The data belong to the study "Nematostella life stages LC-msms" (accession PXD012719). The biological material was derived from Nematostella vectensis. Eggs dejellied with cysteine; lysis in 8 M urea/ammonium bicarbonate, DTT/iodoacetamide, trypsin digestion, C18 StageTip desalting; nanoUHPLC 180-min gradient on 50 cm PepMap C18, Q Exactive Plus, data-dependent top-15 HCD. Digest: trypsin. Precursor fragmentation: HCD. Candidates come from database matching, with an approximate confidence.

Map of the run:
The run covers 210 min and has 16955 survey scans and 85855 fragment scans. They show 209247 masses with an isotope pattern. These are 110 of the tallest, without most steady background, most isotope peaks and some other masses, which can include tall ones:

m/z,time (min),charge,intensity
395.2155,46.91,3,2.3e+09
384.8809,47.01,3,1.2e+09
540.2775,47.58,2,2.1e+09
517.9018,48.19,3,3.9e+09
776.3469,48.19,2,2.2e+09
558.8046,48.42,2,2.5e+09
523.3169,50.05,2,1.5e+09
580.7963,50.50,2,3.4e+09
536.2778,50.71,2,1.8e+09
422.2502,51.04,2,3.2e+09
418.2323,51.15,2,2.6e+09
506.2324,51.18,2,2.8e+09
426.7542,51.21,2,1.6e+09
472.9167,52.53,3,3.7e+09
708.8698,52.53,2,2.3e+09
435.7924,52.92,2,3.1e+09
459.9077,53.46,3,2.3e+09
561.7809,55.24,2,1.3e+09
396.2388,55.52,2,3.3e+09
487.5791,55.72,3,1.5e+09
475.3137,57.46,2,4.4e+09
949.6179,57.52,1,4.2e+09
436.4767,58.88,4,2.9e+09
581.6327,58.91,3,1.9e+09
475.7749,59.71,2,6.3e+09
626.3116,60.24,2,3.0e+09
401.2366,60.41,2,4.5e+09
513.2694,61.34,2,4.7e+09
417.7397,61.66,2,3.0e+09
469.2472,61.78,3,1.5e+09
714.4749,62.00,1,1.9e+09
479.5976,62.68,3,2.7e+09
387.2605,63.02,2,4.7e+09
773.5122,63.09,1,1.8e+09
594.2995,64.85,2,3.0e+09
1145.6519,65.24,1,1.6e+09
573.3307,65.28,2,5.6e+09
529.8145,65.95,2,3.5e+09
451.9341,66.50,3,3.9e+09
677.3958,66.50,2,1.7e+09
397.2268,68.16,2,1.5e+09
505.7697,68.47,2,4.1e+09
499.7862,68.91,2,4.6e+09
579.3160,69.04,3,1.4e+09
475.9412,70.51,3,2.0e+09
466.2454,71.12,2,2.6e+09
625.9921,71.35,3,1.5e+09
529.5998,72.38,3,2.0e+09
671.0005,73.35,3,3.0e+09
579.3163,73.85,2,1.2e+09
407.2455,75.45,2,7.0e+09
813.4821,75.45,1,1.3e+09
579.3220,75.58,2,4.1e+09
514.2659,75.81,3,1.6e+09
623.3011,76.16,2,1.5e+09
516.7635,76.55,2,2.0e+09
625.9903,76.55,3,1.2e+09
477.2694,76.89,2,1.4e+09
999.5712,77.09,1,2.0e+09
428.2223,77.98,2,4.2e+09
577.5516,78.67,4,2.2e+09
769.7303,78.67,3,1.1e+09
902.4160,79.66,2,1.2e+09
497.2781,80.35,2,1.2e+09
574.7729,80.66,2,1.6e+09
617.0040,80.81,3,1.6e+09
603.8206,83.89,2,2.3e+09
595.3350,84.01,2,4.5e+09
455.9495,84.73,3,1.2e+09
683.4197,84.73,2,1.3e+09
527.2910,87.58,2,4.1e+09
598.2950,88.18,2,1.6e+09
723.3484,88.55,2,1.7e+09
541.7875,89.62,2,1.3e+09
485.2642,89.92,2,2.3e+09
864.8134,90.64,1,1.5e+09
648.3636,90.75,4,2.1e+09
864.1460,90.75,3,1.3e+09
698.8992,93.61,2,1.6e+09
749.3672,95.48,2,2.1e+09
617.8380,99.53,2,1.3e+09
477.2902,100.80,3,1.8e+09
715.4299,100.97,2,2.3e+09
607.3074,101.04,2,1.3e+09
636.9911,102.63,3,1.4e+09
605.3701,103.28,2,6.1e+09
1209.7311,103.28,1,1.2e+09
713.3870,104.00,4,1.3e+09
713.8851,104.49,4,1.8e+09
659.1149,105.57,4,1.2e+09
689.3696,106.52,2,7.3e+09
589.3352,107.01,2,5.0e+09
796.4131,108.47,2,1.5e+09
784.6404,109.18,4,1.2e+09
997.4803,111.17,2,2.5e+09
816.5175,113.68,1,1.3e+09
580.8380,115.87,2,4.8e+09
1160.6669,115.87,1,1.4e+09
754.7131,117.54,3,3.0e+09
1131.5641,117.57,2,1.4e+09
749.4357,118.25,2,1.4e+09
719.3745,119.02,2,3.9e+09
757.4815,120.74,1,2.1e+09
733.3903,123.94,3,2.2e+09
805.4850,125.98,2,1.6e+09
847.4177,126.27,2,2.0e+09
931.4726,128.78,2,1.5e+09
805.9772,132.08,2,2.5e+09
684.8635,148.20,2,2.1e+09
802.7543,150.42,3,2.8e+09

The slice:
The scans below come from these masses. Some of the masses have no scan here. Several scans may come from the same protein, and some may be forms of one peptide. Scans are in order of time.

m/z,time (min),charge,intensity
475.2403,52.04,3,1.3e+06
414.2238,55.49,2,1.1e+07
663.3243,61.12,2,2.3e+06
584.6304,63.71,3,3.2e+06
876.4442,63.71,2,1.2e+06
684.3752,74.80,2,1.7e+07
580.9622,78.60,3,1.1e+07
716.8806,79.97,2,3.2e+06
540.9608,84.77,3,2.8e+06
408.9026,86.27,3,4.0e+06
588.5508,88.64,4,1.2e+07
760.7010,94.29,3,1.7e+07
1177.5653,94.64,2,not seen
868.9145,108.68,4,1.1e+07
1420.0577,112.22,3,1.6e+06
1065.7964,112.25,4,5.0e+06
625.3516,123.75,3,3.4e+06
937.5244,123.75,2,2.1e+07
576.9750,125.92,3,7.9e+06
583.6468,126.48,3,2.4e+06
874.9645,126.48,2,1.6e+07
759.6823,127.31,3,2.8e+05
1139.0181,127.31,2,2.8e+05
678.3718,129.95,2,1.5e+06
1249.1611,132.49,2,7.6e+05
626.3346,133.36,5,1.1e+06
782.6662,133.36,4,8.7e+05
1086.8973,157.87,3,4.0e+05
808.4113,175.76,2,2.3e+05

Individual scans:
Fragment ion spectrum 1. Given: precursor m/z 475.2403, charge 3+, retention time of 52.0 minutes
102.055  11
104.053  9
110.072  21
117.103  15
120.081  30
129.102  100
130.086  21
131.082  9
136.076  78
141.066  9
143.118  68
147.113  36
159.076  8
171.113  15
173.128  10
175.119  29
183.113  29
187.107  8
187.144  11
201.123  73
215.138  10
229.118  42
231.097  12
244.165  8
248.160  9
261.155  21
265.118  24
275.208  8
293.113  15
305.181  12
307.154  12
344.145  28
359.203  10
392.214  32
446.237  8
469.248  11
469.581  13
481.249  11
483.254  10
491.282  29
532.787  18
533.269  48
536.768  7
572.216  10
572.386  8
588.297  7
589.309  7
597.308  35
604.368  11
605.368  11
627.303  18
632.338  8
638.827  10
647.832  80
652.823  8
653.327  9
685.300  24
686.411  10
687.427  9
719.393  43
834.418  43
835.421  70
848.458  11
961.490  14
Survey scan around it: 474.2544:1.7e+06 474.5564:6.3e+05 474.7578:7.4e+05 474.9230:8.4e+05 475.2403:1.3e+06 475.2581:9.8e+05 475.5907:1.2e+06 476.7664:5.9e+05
Peaks accounted for:
y1	147.113
y2	275.208
y7	961.490
y7(2+)	481.249
y9(2+)	627.303
b2	171.113
y1-18	129.102
y1-17	130.086
y8-18(2+)	536.768
a2	143.118
imm. E	102.055
imm. H	110.072
imm. F	120.081
imm. Y	136.076
Interpretation: AVYEFC[+57.0215]EHLKK 0.90
Probably mixed in: IDDIVSGTK, charge 2, m/z 474.25; its peaks: b2 229.118, y2 248.160, y3 305.181, b3 344.145, y4 392.214, y5 491.282, y6 604.368, y7 719.393, y8 834.418

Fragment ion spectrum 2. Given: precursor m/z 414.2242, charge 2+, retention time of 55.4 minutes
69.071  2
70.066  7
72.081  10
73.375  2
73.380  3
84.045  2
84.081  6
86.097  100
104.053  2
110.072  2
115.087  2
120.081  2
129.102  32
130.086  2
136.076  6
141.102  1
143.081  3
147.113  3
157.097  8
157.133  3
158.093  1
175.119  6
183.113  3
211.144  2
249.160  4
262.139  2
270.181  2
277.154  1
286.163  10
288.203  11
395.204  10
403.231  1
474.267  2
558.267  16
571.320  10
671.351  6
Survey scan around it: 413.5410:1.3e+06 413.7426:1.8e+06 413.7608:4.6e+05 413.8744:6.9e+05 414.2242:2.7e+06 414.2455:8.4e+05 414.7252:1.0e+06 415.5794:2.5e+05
Peaks accounted for:
y1	175.119
y3	395.204
y4	558.267
y5	671.351
b2	157.097
b3	270.181
y1-17	158.093
a2	129.102
internal IY-28	249.160
internal IY	277.154
imm. V	72.081
imm. L/I	86.097
imm. Y	136.076
Interpretation: GVIYGYR 0.95

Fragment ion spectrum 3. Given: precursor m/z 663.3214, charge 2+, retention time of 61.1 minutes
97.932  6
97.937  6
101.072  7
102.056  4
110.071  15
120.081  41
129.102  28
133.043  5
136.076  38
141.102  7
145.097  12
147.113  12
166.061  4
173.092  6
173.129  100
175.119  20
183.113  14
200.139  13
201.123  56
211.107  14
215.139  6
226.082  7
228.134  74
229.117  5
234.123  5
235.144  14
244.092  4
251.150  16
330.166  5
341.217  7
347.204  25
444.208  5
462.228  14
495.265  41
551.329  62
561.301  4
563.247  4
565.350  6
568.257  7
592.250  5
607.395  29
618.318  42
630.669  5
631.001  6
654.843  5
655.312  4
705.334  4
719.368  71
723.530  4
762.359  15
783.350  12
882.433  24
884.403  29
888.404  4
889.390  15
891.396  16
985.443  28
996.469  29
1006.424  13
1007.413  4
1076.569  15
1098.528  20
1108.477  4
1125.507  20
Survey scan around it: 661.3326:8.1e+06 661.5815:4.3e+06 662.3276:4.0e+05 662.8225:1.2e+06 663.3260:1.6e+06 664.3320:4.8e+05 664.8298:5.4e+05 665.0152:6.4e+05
Peaks accounted for:
y1	175.119
y3	347.204
y4	462.228
y5	561.301
y6	618.318
y7	719.368
y8	882.433
y9	996.469
y10	1125.507
b2	201.123
b3	330.166
b4	444.208
y10-17	1108.477
b2-18	183.113
a2	173.129
internal TA-28	145.097
internal TA	173.092
internal EN-18	226.082
internal EN	244.092
imm. E	102.056
imm. Y	136.076
Interpretation: SLENYTGVDTAR 0.99

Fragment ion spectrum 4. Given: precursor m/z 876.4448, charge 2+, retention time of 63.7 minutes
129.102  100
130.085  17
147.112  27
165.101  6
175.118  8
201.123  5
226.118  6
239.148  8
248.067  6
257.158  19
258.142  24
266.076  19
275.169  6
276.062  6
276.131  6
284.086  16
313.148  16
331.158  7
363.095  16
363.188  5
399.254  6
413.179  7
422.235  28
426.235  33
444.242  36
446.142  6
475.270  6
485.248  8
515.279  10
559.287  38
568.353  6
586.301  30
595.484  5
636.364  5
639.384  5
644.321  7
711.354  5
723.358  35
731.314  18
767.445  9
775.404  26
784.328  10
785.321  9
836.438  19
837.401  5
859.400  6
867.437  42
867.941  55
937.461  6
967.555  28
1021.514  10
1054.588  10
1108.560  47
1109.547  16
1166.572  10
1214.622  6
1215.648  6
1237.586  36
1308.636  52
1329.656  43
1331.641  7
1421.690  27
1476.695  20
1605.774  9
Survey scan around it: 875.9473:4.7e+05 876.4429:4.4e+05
Peaks accounted for:
y1	147.112
y2	275.169
y3	422.235
y6	784.328
b5	568.353
b6	639.384
b7	767.445
b9	967.555
b10	1054.588
b11	1214.622
b12	1329.656
b13	1476.695
y1-18	129.102
y1-17	130.085
y2-18	257.158
y2-17	258.142
b8-17(2+)	426.235
b9-18(2+)	475.270
parent-17(2+)	867.437
internal SC[+57.0215]D	363.095
parent-17(2+) iso1	867.941
Interpretation: RLGIQAQTVSC[+57.0215]DFQK as its M+1 isotope 0.99

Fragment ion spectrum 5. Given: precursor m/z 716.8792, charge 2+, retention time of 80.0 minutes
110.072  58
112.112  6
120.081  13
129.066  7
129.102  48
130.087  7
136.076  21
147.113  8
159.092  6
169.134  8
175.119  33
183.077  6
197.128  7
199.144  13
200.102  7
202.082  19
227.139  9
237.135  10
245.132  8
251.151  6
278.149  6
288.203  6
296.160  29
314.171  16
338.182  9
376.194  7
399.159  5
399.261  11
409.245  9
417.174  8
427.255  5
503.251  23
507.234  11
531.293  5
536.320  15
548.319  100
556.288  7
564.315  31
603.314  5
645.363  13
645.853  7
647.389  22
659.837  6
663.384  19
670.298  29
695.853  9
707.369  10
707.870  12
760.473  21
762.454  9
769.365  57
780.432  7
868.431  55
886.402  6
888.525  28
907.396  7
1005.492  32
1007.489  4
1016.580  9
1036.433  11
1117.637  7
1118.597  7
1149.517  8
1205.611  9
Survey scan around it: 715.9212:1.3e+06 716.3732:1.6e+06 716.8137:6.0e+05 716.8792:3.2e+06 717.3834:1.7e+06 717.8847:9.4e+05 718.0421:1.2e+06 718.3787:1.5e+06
Peaks accounted for:
y1	175.119
y2	288.203
y4	548.319
y5	647.389
y6	760.473
y7	888.525
y8	1016.580
y9	1117.637
b2	202.082
b4	417.174
y4-17	531.293
b4-18	399.159
parent-18(2+)	707.870
imm. Y	136.076
Interpretation: SNNTQQLVPYLR 0.99

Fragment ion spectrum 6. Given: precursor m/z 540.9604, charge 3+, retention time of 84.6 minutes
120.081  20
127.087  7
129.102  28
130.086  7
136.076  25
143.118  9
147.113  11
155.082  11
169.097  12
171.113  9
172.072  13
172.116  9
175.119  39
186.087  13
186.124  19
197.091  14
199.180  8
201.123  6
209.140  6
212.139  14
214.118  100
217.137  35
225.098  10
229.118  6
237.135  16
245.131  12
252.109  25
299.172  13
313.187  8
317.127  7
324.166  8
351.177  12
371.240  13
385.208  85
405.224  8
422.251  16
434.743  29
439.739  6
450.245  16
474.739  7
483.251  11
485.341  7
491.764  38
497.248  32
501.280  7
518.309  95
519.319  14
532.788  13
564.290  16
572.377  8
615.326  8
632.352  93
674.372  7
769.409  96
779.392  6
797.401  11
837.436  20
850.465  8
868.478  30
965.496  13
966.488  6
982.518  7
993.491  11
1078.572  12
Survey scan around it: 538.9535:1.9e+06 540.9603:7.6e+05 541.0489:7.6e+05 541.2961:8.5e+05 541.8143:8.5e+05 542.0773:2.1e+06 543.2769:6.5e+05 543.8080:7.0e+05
Peaks accounted for:
y1	147.113
y4	485.341
y5	572.377
y7	850.465
y8	965.496
y8(2+)	483.251
y9	1078.572
b2	171.113
b3	299.172
y1-18	129.102
y1-17	130.086
y8-17(2+)	474.739
a2	143.118
imm. Y	136.076
Interpretation: LGQMILDYDSPLKK 0.90

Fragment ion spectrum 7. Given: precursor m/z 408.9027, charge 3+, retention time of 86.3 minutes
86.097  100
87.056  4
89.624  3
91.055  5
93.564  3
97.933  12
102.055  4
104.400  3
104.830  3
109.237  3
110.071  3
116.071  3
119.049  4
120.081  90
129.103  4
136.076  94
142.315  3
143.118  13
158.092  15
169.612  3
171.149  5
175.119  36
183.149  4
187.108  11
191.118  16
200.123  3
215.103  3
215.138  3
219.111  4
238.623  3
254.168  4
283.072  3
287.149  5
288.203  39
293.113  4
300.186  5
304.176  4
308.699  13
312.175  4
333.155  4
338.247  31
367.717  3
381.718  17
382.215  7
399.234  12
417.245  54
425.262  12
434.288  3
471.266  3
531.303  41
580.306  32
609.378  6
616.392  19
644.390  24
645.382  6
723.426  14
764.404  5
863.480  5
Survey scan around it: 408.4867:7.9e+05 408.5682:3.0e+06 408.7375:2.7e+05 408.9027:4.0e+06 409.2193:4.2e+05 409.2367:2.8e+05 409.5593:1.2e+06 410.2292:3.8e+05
Peaks accounted for:
y1	175.119
y2	288.203
y3	417.245
y4	580.306
b2	304.176
b4	531.303
b5	644.390
y1-17	158.092
y3-18	399.234
y3-18(2+)	200.123
b2-17	287.149
a5	616.392
internal YE	293.113
imm. L/I	86.097
imm. N	87.056
imm. E	102.055
imm. F	120.081
imm. Y	136.076
Interpretation: FRLNLYELR as its M+1 isotope 0.99

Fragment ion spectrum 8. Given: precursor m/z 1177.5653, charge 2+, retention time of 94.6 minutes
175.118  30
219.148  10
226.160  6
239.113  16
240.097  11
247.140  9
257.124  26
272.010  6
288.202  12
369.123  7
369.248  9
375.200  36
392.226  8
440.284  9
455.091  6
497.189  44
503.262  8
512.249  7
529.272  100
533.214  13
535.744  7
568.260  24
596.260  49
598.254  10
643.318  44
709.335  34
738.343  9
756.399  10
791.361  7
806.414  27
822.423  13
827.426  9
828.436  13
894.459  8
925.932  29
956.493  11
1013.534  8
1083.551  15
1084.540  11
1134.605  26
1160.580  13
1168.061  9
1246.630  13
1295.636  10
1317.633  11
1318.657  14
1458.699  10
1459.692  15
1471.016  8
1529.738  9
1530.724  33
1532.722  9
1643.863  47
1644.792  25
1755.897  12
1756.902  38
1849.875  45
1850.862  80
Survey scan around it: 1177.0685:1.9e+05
Peaks accounted for:
y1	175.118
y4	529.272
y5	643.318
y6	756.399
y7	827.426
y9	1083.551
y10	1246.630
y11	1317.633
y15	1849.875
b2	247.140
b3	375.200
b4	503.262
y4-17	512.249
a2	219.148
parent-17(2+)	1168.061
internal QPC[+57.0215]F	533.214
y7 iso1	828.436
y15 iso1	1850.862
Interpretation: FVQQPC[+57.0215]FQAYQQALNPQER as its M+2 isotope 0.90 or FVQQPC[+57.0215]FQ[+0.9840]AYQQALNPQER as its M+1 isotope 0.05

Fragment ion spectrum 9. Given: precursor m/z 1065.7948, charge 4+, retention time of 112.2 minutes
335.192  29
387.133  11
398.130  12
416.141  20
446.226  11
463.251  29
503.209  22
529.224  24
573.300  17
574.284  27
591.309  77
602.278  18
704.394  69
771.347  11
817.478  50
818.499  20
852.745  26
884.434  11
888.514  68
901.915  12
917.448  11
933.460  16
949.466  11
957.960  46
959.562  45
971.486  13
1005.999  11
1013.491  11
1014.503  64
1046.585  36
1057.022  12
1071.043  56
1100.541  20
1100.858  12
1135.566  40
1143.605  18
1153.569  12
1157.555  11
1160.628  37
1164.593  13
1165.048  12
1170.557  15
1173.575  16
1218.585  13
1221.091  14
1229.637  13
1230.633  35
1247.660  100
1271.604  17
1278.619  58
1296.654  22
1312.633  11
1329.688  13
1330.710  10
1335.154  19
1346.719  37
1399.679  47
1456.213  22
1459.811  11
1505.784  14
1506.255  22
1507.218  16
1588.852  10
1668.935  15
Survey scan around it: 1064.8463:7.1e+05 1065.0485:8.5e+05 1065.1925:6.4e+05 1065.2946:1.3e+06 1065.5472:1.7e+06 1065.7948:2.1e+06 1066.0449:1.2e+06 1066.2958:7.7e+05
Peaks accounted for:
y3	335.192
y4	463.251
y5	591.309
y6	704.394
y7	817.478
y8	888.514
y10	1046.585
y11	1160.628
y12	1247.660
y13	1346.719
y14	1459.811
y15	1588.852
b10	1170.557
b11	1271.604
b17(2+)	957.960
b18(2+)	1014.503
b19(2+)	1071.043
b20(2+)	1135.566
b22(2+)	1221.091
b23(2+)	1278.619
b23(3+)	852.745
b24(2+)	1335.154
b25(2+)	1399.679
b25(3+)	933.460
b26(2+)	1456.213
y4-17	446.226
y5-18	573.300
y5-17	574.284
y11-17	1143.605
y12-18	1229.637
y12-17	1230.633
b18-17(2+)	1005.999
internal EGND	416.141
Interpretation: MRPGVIC[+57.0215]NNQTGTKDEIIIEGNDIELVSNSAALIQQSTK as its M+3 isotope 0.99

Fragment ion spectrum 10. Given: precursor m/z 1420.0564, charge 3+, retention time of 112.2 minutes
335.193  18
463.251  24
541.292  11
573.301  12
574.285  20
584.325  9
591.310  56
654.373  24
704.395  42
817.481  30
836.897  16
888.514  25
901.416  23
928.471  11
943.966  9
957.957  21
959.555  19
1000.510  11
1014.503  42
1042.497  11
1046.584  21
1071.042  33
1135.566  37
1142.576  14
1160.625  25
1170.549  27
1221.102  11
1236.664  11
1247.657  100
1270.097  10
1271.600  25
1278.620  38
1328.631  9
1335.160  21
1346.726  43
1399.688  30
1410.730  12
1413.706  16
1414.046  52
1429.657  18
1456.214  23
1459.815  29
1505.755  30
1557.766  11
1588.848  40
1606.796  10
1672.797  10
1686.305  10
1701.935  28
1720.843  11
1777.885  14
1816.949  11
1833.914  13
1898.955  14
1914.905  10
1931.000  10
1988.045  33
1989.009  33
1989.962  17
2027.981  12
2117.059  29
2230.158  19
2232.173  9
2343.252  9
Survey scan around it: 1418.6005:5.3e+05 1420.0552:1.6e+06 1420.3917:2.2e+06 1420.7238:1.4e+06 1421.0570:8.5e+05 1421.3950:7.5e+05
Peaks accounted for:
y3	335.193
y4	463.251
y5	591.310
y6	704.395
y7	817.481
y8	888.514
y9	959.555
y10	1046.584
y11	1160.625
y12	1247.657
y13	1346.726
y14	1459.815
y15	1588.848
y16	1701.935
y17	1816.949
y18	1931.000
y19	1988.045
y20	2117.059
y21	2230.158
y22	2343.252
b5	541.292
b6	654.373
b9	1042.497
b10	1170.549
b11	1271.600
b12	1328.631
b13	1429.657
b14	1557.766
b15	1672.797
b15(2+)	836.897
b16(2+)	901.416
b17	1914.905
b17(2+)	957.957
b18	2027.981
b18(2+)	1014.503
b19(2+)	1071.042
b20(2+)	1135.566
b22(2+)	1221.102
b23(2+)	1278.620
b24(2+)	1335.160
b25(2+)	1399.688
b26(2+)	1456.214
b27(2+)	1505.755
b32(2+)	1720.843
b34(2+)	1833.914
y5-18	573.301
y5-17	574.285
b23-17(2+)	1270.097
parent-18(3+)	1413.706
parent-17(3+)	1414.046
Interpretation: MRPGVIC[+57.0215]NNQTGTKDEIIIEGNDIELVSNSAALIQQSTK as its M+1 isotope 0.99

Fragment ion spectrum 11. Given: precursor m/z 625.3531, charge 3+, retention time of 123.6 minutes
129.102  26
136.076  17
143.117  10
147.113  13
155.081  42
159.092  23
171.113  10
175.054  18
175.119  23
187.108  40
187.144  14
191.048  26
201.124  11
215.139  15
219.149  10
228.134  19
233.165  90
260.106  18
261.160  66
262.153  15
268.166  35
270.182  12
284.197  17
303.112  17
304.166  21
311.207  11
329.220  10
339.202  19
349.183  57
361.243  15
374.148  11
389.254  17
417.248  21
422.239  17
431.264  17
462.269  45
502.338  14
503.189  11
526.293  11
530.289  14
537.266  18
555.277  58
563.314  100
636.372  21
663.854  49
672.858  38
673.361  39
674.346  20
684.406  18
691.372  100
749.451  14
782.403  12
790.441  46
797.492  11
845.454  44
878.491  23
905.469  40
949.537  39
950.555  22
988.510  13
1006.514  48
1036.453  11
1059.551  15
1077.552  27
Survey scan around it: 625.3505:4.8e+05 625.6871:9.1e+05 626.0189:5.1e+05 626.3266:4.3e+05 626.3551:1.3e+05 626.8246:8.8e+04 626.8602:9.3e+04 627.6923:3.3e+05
Peaks accounted for:
y1	175.119
y2	262.153
y3	349.183
y4	462.269
y5	563.314
y6	691.372
y7	790.441
y8	905.469
y9	1006.514
y10	1077.552
y13(2+)	672.858
b2	261.160
b4	417.248
b7	684.406
b8	797.492
y6-18	673.361
y6-17	674.346
y9-18	988.510
y10-18	1059.551
y13-18(2+)	663.854
a2	233.165
a4	389.254
internal GL-28	143.117
internal PG	155.081
internal GL	171.113
internal TI-28	187.144
internal IS	201.124
internal TI	215.139
internal VQ	228.134
internal GLP	268.166
internal VGL	270.182
internal FVG	304.166
internal PGLA	339.202
internal PGLATD	555.277
Interpretation: LFVGLPGLATDVQTISSR 0.99

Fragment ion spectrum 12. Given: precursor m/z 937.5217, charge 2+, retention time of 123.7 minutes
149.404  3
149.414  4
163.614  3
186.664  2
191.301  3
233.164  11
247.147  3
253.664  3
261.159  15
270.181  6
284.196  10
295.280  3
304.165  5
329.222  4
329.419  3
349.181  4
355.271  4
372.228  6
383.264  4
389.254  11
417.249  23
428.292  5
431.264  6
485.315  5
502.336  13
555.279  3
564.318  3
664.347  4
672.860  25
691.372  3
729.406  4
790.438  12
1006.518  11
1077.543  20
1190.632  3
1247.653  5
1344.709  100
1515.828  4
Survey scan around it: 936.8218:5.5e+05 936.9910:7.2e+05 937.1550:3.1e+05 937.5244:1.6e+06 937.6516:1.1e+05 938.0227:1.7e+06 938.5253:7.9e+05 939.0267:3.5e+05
Same neutral mass as scan 11, at another charge and at about the same time. Recurring here: scan 11's b2, b4, y3, y6, y7, y9, y10 and y13(2+).
Peaks accounted for:
y3	349.181
y6	691.372
y7	790.438
y9	1006.518
y10	1077.543
y11	1190.632
y12	1247.653
y13	1344.709
y13(2+)	672.860
y14(2+)	729.406
b2	261.159
b4	417.249
y13-17(2+)	664.347
a2	233.164
a4	389.254
internal VGL	270.181
internal FVG	304.165
internal PGLATD	555.279
Interpretation: LFVGLPGLATDVQTISSR 0.99

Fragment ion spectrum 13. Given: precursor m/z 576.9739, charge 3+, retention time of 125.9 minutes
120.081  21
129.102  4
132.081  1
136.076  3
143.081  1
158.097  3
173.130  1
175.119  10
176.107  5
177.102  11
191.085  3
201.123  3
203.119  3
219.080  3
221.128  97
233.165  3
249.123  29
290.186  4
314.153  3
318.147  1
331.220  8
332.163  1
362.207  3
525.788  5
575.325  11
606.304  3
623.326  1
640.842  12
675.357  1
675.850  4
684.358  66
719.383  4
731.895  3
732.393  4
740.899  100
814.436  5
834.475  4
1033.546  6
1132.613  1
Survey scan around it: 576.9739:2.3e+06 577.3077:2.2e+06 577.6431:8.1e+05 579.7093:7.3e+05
Peaks accounted for:
y1	175.119
y2	331.220
y4	623.326
y8(2+)	525.788
y9(2+)	575.325
y10(2+)	640.842
y11(2+)	684.358
y12(2+)	740.899
y13(2+)	814.436
b2	249.123
b3	362.207
y4-17	606.304
y5-17	719.383
y8-17	1033.546
y9-17	1132.613
y11-18(2+)	675.357
y11-17(2+)	675.850
y12-18(2+)	731.895
y12-17(2+)	732.393
a2	221.128
internal LS-28	173.130
internal SM-28	191.085
internal LS	201.123
internal SM	219.080
internal LSM-18	314.153
internal SMV	318.147
internal LSM	332.163
imm. F	120.081
imm. Y	136.076
Interpretation: TFLSMVSNLLYERR 0.99

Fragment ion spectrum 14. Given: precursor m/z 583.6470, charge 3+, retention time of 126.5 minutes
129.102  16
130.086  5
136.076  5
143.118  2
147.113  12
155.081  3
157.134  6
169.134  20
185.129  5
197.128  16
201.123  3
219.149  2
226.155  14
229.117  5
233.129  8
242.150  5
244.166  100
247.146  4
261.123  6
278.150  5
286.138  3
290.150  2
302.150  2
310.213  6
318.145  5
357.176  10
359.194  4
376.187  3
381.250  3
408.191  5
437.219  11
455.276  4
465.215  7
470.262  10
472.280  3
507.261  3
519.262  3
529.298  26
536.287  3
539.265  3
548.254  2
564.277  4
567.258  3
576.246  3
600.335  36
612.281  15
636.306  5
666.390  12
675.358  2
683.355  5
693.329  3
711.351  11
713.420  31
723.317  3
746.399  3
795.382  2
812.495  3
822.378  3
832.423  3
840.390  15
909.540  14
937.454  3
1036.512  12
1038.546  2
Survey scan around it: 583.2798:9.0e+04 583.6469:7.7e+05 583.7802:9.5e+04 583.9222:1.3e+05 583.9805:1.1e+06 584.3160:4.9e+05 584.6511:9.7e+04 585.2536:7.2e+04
Peaks accounted for:
y1	147.113
y2	244.166
y3	359.194
y4	472.280
y5	529.298
y6	600.335
y7	713.420
y8	812.495
y9	909.540
y9(2+)	455.276
b3	302.150
b4	465.215
b5	612.281
b6	711.351
b7	840.390
b8	937.454
b9	1036.512
y1-18	129.102
y1-17	130.086
y2-18	226.155
b7-18	822.378
a4	437.219
a6	683.355
internal GP	155.081
internal IA-28	157.134
internal PV-28	169.134
internal IA	185.129
internal PV	197.128
internal VE-28	201.123
internal FV-28	219.149
internal VE	229.117
internal PY-28	233.129
internal IAG	242.150
internal FV	247.146
internal PY	261.123
internal GLD	286.138
internal PVI	310.213
internal GPY	318.145
internal AGLD	357.176
internal FVE	376.187
internal PVIA	381.250
internal PYF	408.191
internal PYFV	507.261
internal PYFVE	636.306
imm. Y	136.076
Interpretation: FGPYFVEPVIAGLDPK 0.99

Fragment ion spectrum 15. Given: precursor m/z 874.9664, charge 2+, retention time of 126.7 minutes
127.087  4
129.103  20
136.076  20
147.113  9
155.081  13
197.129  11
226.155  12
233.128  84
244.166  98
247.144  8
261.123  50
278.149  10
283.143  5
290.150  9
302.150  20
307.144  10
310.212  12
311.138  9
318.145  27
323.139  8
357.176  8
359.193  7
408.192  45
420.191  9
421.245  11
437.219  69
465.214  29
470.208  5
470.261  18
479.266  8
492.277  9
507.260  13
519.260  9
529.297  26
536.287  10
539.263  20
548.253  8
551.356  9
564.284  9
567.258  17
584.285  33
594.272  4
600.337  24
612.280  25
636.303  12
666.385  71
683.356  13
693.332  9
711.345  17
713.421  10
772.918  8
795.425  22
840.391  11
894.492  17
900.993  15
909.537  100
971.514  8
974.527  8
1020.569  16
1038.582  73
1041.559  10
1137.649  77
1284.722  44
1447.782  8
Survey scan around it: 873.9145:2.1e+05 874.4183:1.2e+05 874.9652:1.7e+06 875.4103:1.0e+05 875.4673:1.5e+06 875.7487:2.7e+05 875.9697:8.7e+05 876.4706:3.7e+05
The same neutral mass as scan 14, in a different charge state and at about the same time. Recurring here: that scan's b7, y1, y2, y3, y5, y6, y7 and y9.
Peaks accounted for:
y1	147.113
y2	244.166
y3	359.193
y5	529.297
y6	600.337
y7	713.421
y9	909.537
y10	1038.582
y11	1137.649
y12	1284.722
y13	1447.782
y14(2+)	772.918
b3	302.150
b4	465.214
b5	612.280
b6	711.345
b7	840.391
y1-18	129.103
y2-18	226.155
y10-18	1020.569
b5-18	594.272
b6-18	693.332
a4	437.219
a5	584.285
a6	683.356
internal GP-28	127.087
internal GP	155.081
internal PV	197.129
internal PY-28	233.128
internal FV	247.144
internal PY	261.123
internal YF-28	283.143
internal PVI	310.212
internal YF	311.138
internal GPY	318.145
internal AGLD	357.176
internal PYF	408.192
internal PYFV	507.260
internal PVIAGL	551.356
internal PYFVE	636.303
imm. Y	136.076
Interpretation: FGPYFVEPVIAGLDPK 0.99

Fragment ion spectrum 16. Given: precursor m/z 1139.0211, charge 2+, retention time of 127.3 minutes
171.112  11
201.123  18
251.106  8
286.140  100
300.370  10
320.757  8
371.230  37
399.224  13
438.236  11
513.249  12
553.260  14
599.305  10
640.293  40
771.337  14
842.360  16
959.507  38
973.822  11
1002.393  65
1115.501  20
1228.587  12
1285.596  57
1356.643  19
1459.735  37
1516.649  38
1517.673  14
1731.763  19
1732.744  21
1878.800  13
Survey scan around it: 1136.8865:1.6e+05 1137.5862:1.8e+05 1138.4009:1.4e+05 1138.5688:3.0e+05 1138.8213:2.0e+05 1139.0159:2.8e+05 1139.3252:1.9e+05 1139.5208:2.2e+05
Peaks accounted for:
y3	438.236
y4	553.260
y5	640.293
y6	771.337
y7	842.360
y8	1002.393
y9	1115.501
y10	1228.587
y11	1285.596
y12	1356.643
y13	1516.649
y15	1731.763
y16	1878.800
b2	171.112
b3	286.140
b4	399.224
a4	371.230
Interpretation: AVDIFNTC[+57.0215]AGLIC[+57.0215]AMSDYQK 0.99

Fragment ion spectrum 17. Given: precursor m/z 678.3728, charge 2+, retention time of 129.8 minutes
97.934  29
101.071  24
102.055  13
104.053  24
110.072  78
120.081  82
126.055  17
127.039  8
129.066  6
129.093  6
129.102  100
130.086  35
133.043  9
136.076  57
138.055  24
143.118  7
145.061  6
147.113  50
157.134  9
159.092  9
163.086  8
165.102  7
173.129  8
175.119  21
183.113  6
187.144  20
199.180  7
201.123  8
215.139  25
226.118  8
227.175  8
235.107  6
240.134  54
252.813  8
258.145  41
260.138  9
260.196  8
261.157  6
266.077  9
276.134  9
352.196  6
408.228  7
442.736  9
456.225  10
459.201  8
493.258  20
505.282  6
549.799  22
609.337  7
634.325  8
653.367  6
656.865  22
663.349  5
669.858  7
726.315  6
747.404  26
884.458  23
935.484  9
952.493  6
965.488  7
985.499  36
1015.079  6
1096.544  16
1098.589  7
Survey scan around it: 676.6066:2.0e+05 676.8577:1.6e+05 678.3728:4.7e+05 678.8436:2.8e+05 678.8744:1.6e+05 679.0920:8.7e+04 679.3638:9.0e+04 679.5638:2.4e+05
Peaks accounted for:
y1	147.113
y2	260.196
y4	505.282
y5	634.325
y6	747.404
y7	884.458
y7(2+)	442.736
y8	985.499
y8(2+)	493.258
y9	1098.589
y9(2+)	549.799
b1	145.061
b2	258.145
b5	609.337
b8	965.488
b9	1096.544
y1-18	129.102
y1-17	130.086
b2-18	240.134
parent-17(2+)	669.858
internal IT-28	187.144
internal II-28	199.180
internal IT	215.139
internal II	227.175
internal ITH	352.196
imm. E	102.055
imm. M	104.053
imm. H	110.072
Interpretation: [+43.0058]-TIITHIENMIK 0.85

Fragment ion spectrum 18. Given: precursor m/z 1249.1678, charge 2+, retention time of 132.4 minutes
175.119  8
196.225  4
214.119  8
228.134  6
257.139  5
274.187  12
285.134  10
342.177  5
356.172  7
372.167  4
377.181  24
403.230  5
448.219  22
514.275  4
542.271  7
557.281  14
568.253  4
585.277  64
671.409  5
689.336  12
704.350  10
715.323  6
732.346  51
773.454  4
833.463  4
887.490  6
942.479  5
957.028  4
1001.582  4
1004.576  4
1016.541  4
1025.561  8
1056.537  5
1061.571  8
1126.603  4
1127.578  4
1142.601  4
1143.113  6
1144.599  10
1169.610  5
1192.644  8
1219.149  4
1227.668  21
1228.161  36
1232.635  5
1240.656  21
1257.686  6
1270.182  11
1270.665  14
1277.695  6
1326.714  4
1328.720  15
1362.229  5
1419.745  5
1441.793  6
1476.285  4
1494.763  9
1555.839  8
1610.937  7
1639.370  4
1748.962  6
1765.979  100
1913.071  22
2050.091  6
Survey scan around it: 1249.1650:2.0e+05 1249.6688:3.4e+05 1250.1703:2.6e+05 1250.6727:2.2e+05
Peaks accounted for:
y1	175.119
y2	274.187
y3	403.230
y7	773.454
y8	887.490
y9	1016.541
y10	1144.599
y11	1257.686
y12	1328.720
y13	1441.793
y14	1555.839
y16	1765.979
y17	1913.071
y17(2+)	957.028
y18	2050.091
y18(2+)	1025.561
y20(2+)	1142.601
b2	214.119
b3	377.181
b4	448.219
b5	585.277
b6	732.346
b8	942.479
b9	1056.537
b10	1169.610
b11	1240.656
y10-18	1126.603
y10-17	1127.578
y16-17	1748.962
a5	557.281
a6	704.350
internal IN	228.134
internal HF-28	257.139
internal HF	285.134
internal AHF	356.172
internal YAH	372.167
Interpretation: [+43.0058]-AVYAHFPINIAIQENGTLVEVR 0.85

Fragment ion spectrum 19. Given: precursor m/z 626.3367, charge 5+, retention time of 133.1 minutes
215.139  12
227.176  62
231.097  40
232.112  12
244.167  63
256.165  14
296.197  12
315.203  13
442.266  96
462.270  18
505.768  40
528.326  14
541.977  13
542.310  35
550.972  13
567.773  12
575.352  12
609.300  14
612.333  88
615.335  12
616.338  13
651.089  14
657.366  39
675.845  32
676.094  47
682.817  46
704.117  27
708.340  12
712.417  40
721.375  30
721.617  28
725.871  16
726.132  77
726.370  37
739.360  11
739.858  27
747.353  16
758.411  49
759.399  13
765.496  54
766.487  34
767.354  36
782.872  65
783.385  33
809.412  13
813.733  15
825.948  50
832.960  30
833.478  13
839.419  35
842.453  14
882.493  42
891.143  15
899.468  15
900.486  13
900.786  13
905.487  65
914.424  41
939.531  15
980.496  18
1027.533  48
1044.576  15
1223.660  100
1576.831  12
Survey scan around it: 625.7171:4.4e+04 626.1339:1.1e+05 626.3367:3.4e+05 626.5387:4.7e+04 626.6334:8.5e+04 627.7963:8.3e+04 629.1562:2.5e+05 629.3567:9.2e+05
Peaks accounted for:
y2	244.167
y3	315.203
y4	462.270
y5	575.352
y6	712.417
y8	1027.533
y10	1223.660
y10(2+)	612.333
y23(3+)	900.786
b2	227.176
b3-18	296.197
Interpretation: LLSLTELC[+57.0215]HAITHTEAIPVWEHIFAPK as its M+1 isotope 0.90

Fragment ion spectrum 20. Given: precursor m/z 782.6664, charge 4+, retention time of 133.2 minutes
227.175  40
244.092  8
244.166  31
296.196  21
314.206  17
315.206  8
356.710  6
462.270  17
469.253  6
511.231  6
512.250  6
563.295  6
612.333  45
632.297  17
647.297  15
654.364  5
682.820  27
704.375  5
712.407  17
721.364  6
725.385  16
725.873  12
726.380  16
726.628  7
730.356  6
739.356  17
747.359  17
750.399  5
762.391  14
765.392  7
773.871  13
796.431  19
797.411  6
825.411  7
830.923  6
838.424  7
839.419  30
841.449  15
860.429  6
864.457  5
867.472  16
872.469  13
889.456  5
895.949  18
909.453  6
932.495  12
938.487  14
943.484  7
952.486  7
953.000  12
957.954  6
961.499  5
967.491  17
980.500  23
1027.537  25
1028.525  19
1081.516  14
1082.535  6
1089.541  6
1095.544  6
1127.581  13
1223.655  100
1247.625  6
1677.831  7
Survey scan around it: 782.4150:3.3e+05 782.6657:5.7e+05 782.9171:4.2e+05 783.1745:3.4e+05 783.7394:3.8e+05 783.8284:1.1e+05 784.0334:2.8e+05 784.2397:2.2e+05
Peaks accounted for:
y2	244.166
y3	315.206
y4	462.270
y6	712.407
y6(2+)	356.710
y7	841.449
y8	1027.537
y10	1223.655
y10(2+)	612.333
y16(2+)	938.487
y25(3+)	967.491
y25(4+)	725.873
b2	227.175
b3	314.206
b15(2+)	860.429
b16(2+)	895.949
b17(2+)	952.486
b3-18	296.196
b17-18(2+)	943.484
internal HIFA	469.253
internal PVWE	512.250
internal PVWEHI	762.391
Interpretation: LLSLTELC[+57.0215]HAITHTEAIPVWEHIFAPK as its M+1 isotope 0.90

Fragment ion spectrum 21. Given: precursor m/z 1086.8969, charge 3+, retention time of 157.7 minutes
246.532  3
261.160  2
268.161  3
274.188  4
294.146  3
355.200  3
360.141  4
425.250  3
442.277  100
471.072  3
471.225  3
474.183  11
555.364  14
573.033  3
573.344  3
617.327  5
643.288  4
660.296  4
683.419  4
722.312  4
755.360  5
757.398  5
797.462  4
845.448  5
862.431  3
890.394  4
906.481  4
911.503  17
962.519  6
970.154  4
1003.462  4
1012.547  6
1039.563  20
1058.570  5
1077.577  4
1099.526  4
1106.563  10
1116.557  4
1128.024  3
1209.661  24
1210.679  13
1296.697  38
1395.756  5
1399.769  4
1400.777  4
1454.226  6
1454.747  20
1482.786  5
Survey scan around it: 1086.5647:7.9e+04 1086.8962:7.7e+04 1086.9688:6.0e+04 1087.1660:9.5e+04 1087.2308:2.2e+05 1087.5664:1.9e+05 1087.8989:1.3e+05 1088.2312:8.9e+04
Peaks accounted for:
y2	274.188
y4	442.277
y5	555.364
y6	683.419
y7	797.462
y8	911.503
y9	1039.563
y11	1209.661
y12	1296.697
y13	1395.756
y14	1482.786
b6	722.312
b8	890.394
b9	1003.462
b10	1116.557
y4-17	425.250
y18-18(2+)	962.519
b10-17	1099.526
internal FL	261.160
internal PMM	360.141
internal PMMN	474.183
Interpretation: FTPMMNPALLNSFLQASVSGLQNNQLPAVR 0.99

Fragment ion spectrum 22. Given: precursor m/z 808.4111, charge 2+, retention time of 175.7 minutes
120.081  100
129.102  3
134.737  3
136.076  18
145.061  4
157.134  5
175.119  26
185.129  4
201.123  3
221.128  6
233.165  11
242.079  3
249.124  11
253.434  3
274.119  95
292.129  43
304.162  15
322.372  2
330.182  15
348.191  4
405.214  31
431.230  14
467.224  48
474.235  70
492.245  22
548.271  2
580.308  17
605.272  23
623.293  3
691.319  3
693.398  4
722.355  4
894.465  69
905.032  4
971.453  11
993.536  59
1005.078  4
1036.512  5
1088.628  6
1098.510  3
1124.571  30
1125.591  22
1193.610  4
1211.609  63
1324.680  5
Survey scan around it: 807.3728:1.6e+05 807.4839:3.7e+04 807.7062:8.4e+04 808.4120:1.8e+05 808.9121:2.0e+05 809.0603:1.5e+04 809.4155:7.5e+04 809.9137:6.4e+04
Peaks accounted for:
y1	175.119
y2	304.162
y3	467.224
y4	580.308
y5	693.398
y7	894.465
y8	993.536
y9	1124.571
y10	1211.609
y11	1324.680
b1	145.061
b2	292.129
b3	405.214
b4	492.245
b6	722.355
b9	1036.512
b2-18	274.119
b4-18	474.235
b5-18	605.272
internal LS	201.123
internal FLS-18	330.182
internal FLS	348.191
internal LSMV	431.230
imm. F	120.081
imm. Y	136.076
Interpretation: [+43.0058]-TFLSMVSNLLYER 0.90

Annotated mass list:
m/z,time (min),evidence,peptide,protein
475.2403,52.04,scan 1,AVYEFC[+57.0215]EHLKK,Importin 9 (A7S6X2)
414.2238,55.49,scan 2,GVIYGYR,Large ribosomal subunit protein uL6 (A7S3C2)
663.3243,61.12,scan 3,SLENYTGVDTAR,napA
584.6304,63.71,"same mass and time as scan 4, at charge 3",RLGIQAQTVSC[+57.0215]DFQK as its M+1 isotope,Proteasome subunit beta (A7S085)
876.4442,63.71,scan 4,RLGIQAQTVSC[+57.0215]DFQK as its M+1 isotope,Proteasome subunit beta (A7S085)
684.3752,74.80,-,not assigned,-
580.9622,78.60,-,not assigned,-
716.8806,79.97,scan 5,SNNTQQLVPYLR,Importin 9 (A7S6X2)
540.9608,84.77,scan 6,LGQMILDYDSPLKK,napA
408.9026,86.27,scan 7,FRLNLYELR as its M+1 isotope,Proteasome subunit beta (A7S085)
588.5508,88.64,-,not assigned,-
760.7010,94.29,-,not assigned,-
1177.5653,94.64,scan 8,FVQQPC[+57.0215]FQAYQQALNPQER as its M+2 isotope,Importin 9 (A7S6X2)
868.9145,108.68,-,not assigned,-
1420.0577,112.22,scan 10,MRPGVIC[+57.0215]NNQTGTKDEIIIEGNDIELVSNSAALIQQSTK as its M+1 isotope,Large ribosomal subunit protein uL6 (A7S3C2)
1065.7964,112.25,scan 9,MRPGVIC[+57.0215]NNQTGTKDEIIIEGNDIELVSNSAALIQQSTK as its M+3 isotope,Large ribosomal subunit protein uL6 (A7S3C2)
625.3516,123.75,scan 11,LFVGLPGLATDVQTISSR,Proteasome subunit beta (A7S085)
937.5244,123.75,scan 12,LFVGLPGLATDVQTISSR,Proteasome subunit beta (A7S085)
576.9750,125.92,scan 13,TFLSMVSNLLYERR,Proteasome subunit beta (A7S085)
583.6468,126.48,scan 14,FGPYFVEPVIAGLDPK,Proteasome subunit beta (A7S085)
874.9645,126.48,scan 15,FGPYFVEPVIAGLDPK,Proteasome subunit beta (A7S085)
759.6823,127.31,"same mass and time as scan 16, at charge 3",AVDIFNTC[+57.0215]AGLIC[+57.0215]AMSDYQK,Importin 9 (A7S6X2)
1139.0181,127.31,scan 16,AVDIFNTC[+57.0215]AGLIC[+57.0215]AMSDYQK,Importin 9 (A7S6X2)
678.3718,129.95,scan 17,[+43.0058]-TIITHIENMIK,Large ribosomal subunit protein uL6 (A7S3C2)
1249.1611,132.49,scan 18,[+43.0058]-AVYAHFPINIAIQENGTLVEVR,Large ribosomal subunit protein uL6 (A7S3C2)
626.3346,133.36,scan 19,LLSLTELC[+57.0215]HAITHTEAIPVWEHIFAPK as its M+1 isotope,napA
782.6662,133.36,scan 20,LLSLTELC[+57.0215]HAITHTEAIPVWEHIFAPK as its M+1 isotope,napA
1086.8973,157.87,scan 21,FTPMMNPALLNSFLQASVSGLQNNQLPAVR,Importin 9 (A7S6X2)
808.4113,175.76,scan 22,[+43.0058]-TFLSMVSNLLYER,Proteasome subunit beta (A7S085)

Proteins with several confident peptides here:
- Scans 1, 5, 8, 16 and 21: 5 peptides of Importin 9 (NEMVEDRAFT_v1g106835, A7S6X2). These scans cover residues 58-77, 381-410, 416-438 and 914-932 of its 942 residues.
- Scans 2, 9, 10, 17 and 18: 4 peptides of Large ribosomal subunit protein uL6 (NEMVEDRAFT_v1g242566, A7S3C2). These scans cover residues 70-87, 92-113 and 126-164 of its 189 residues.
- Scans 3, 6, 19 and 20: 3 peptides of Nck-associated protein 1 homolog (napA, A7RU46). These scans cover residues 175-188, 679-705 and 752-763 of its 1120 residues.
- Scans 4, 7, 11, 12, 13, 14, 15 and 22: 6 peptides of Proteasome subunit beta (NEMVEDRAFT_v1g99390, A7S085). These scans cover residues 27-41, 49-66, 69-77 and 86-115 of its 205 residues.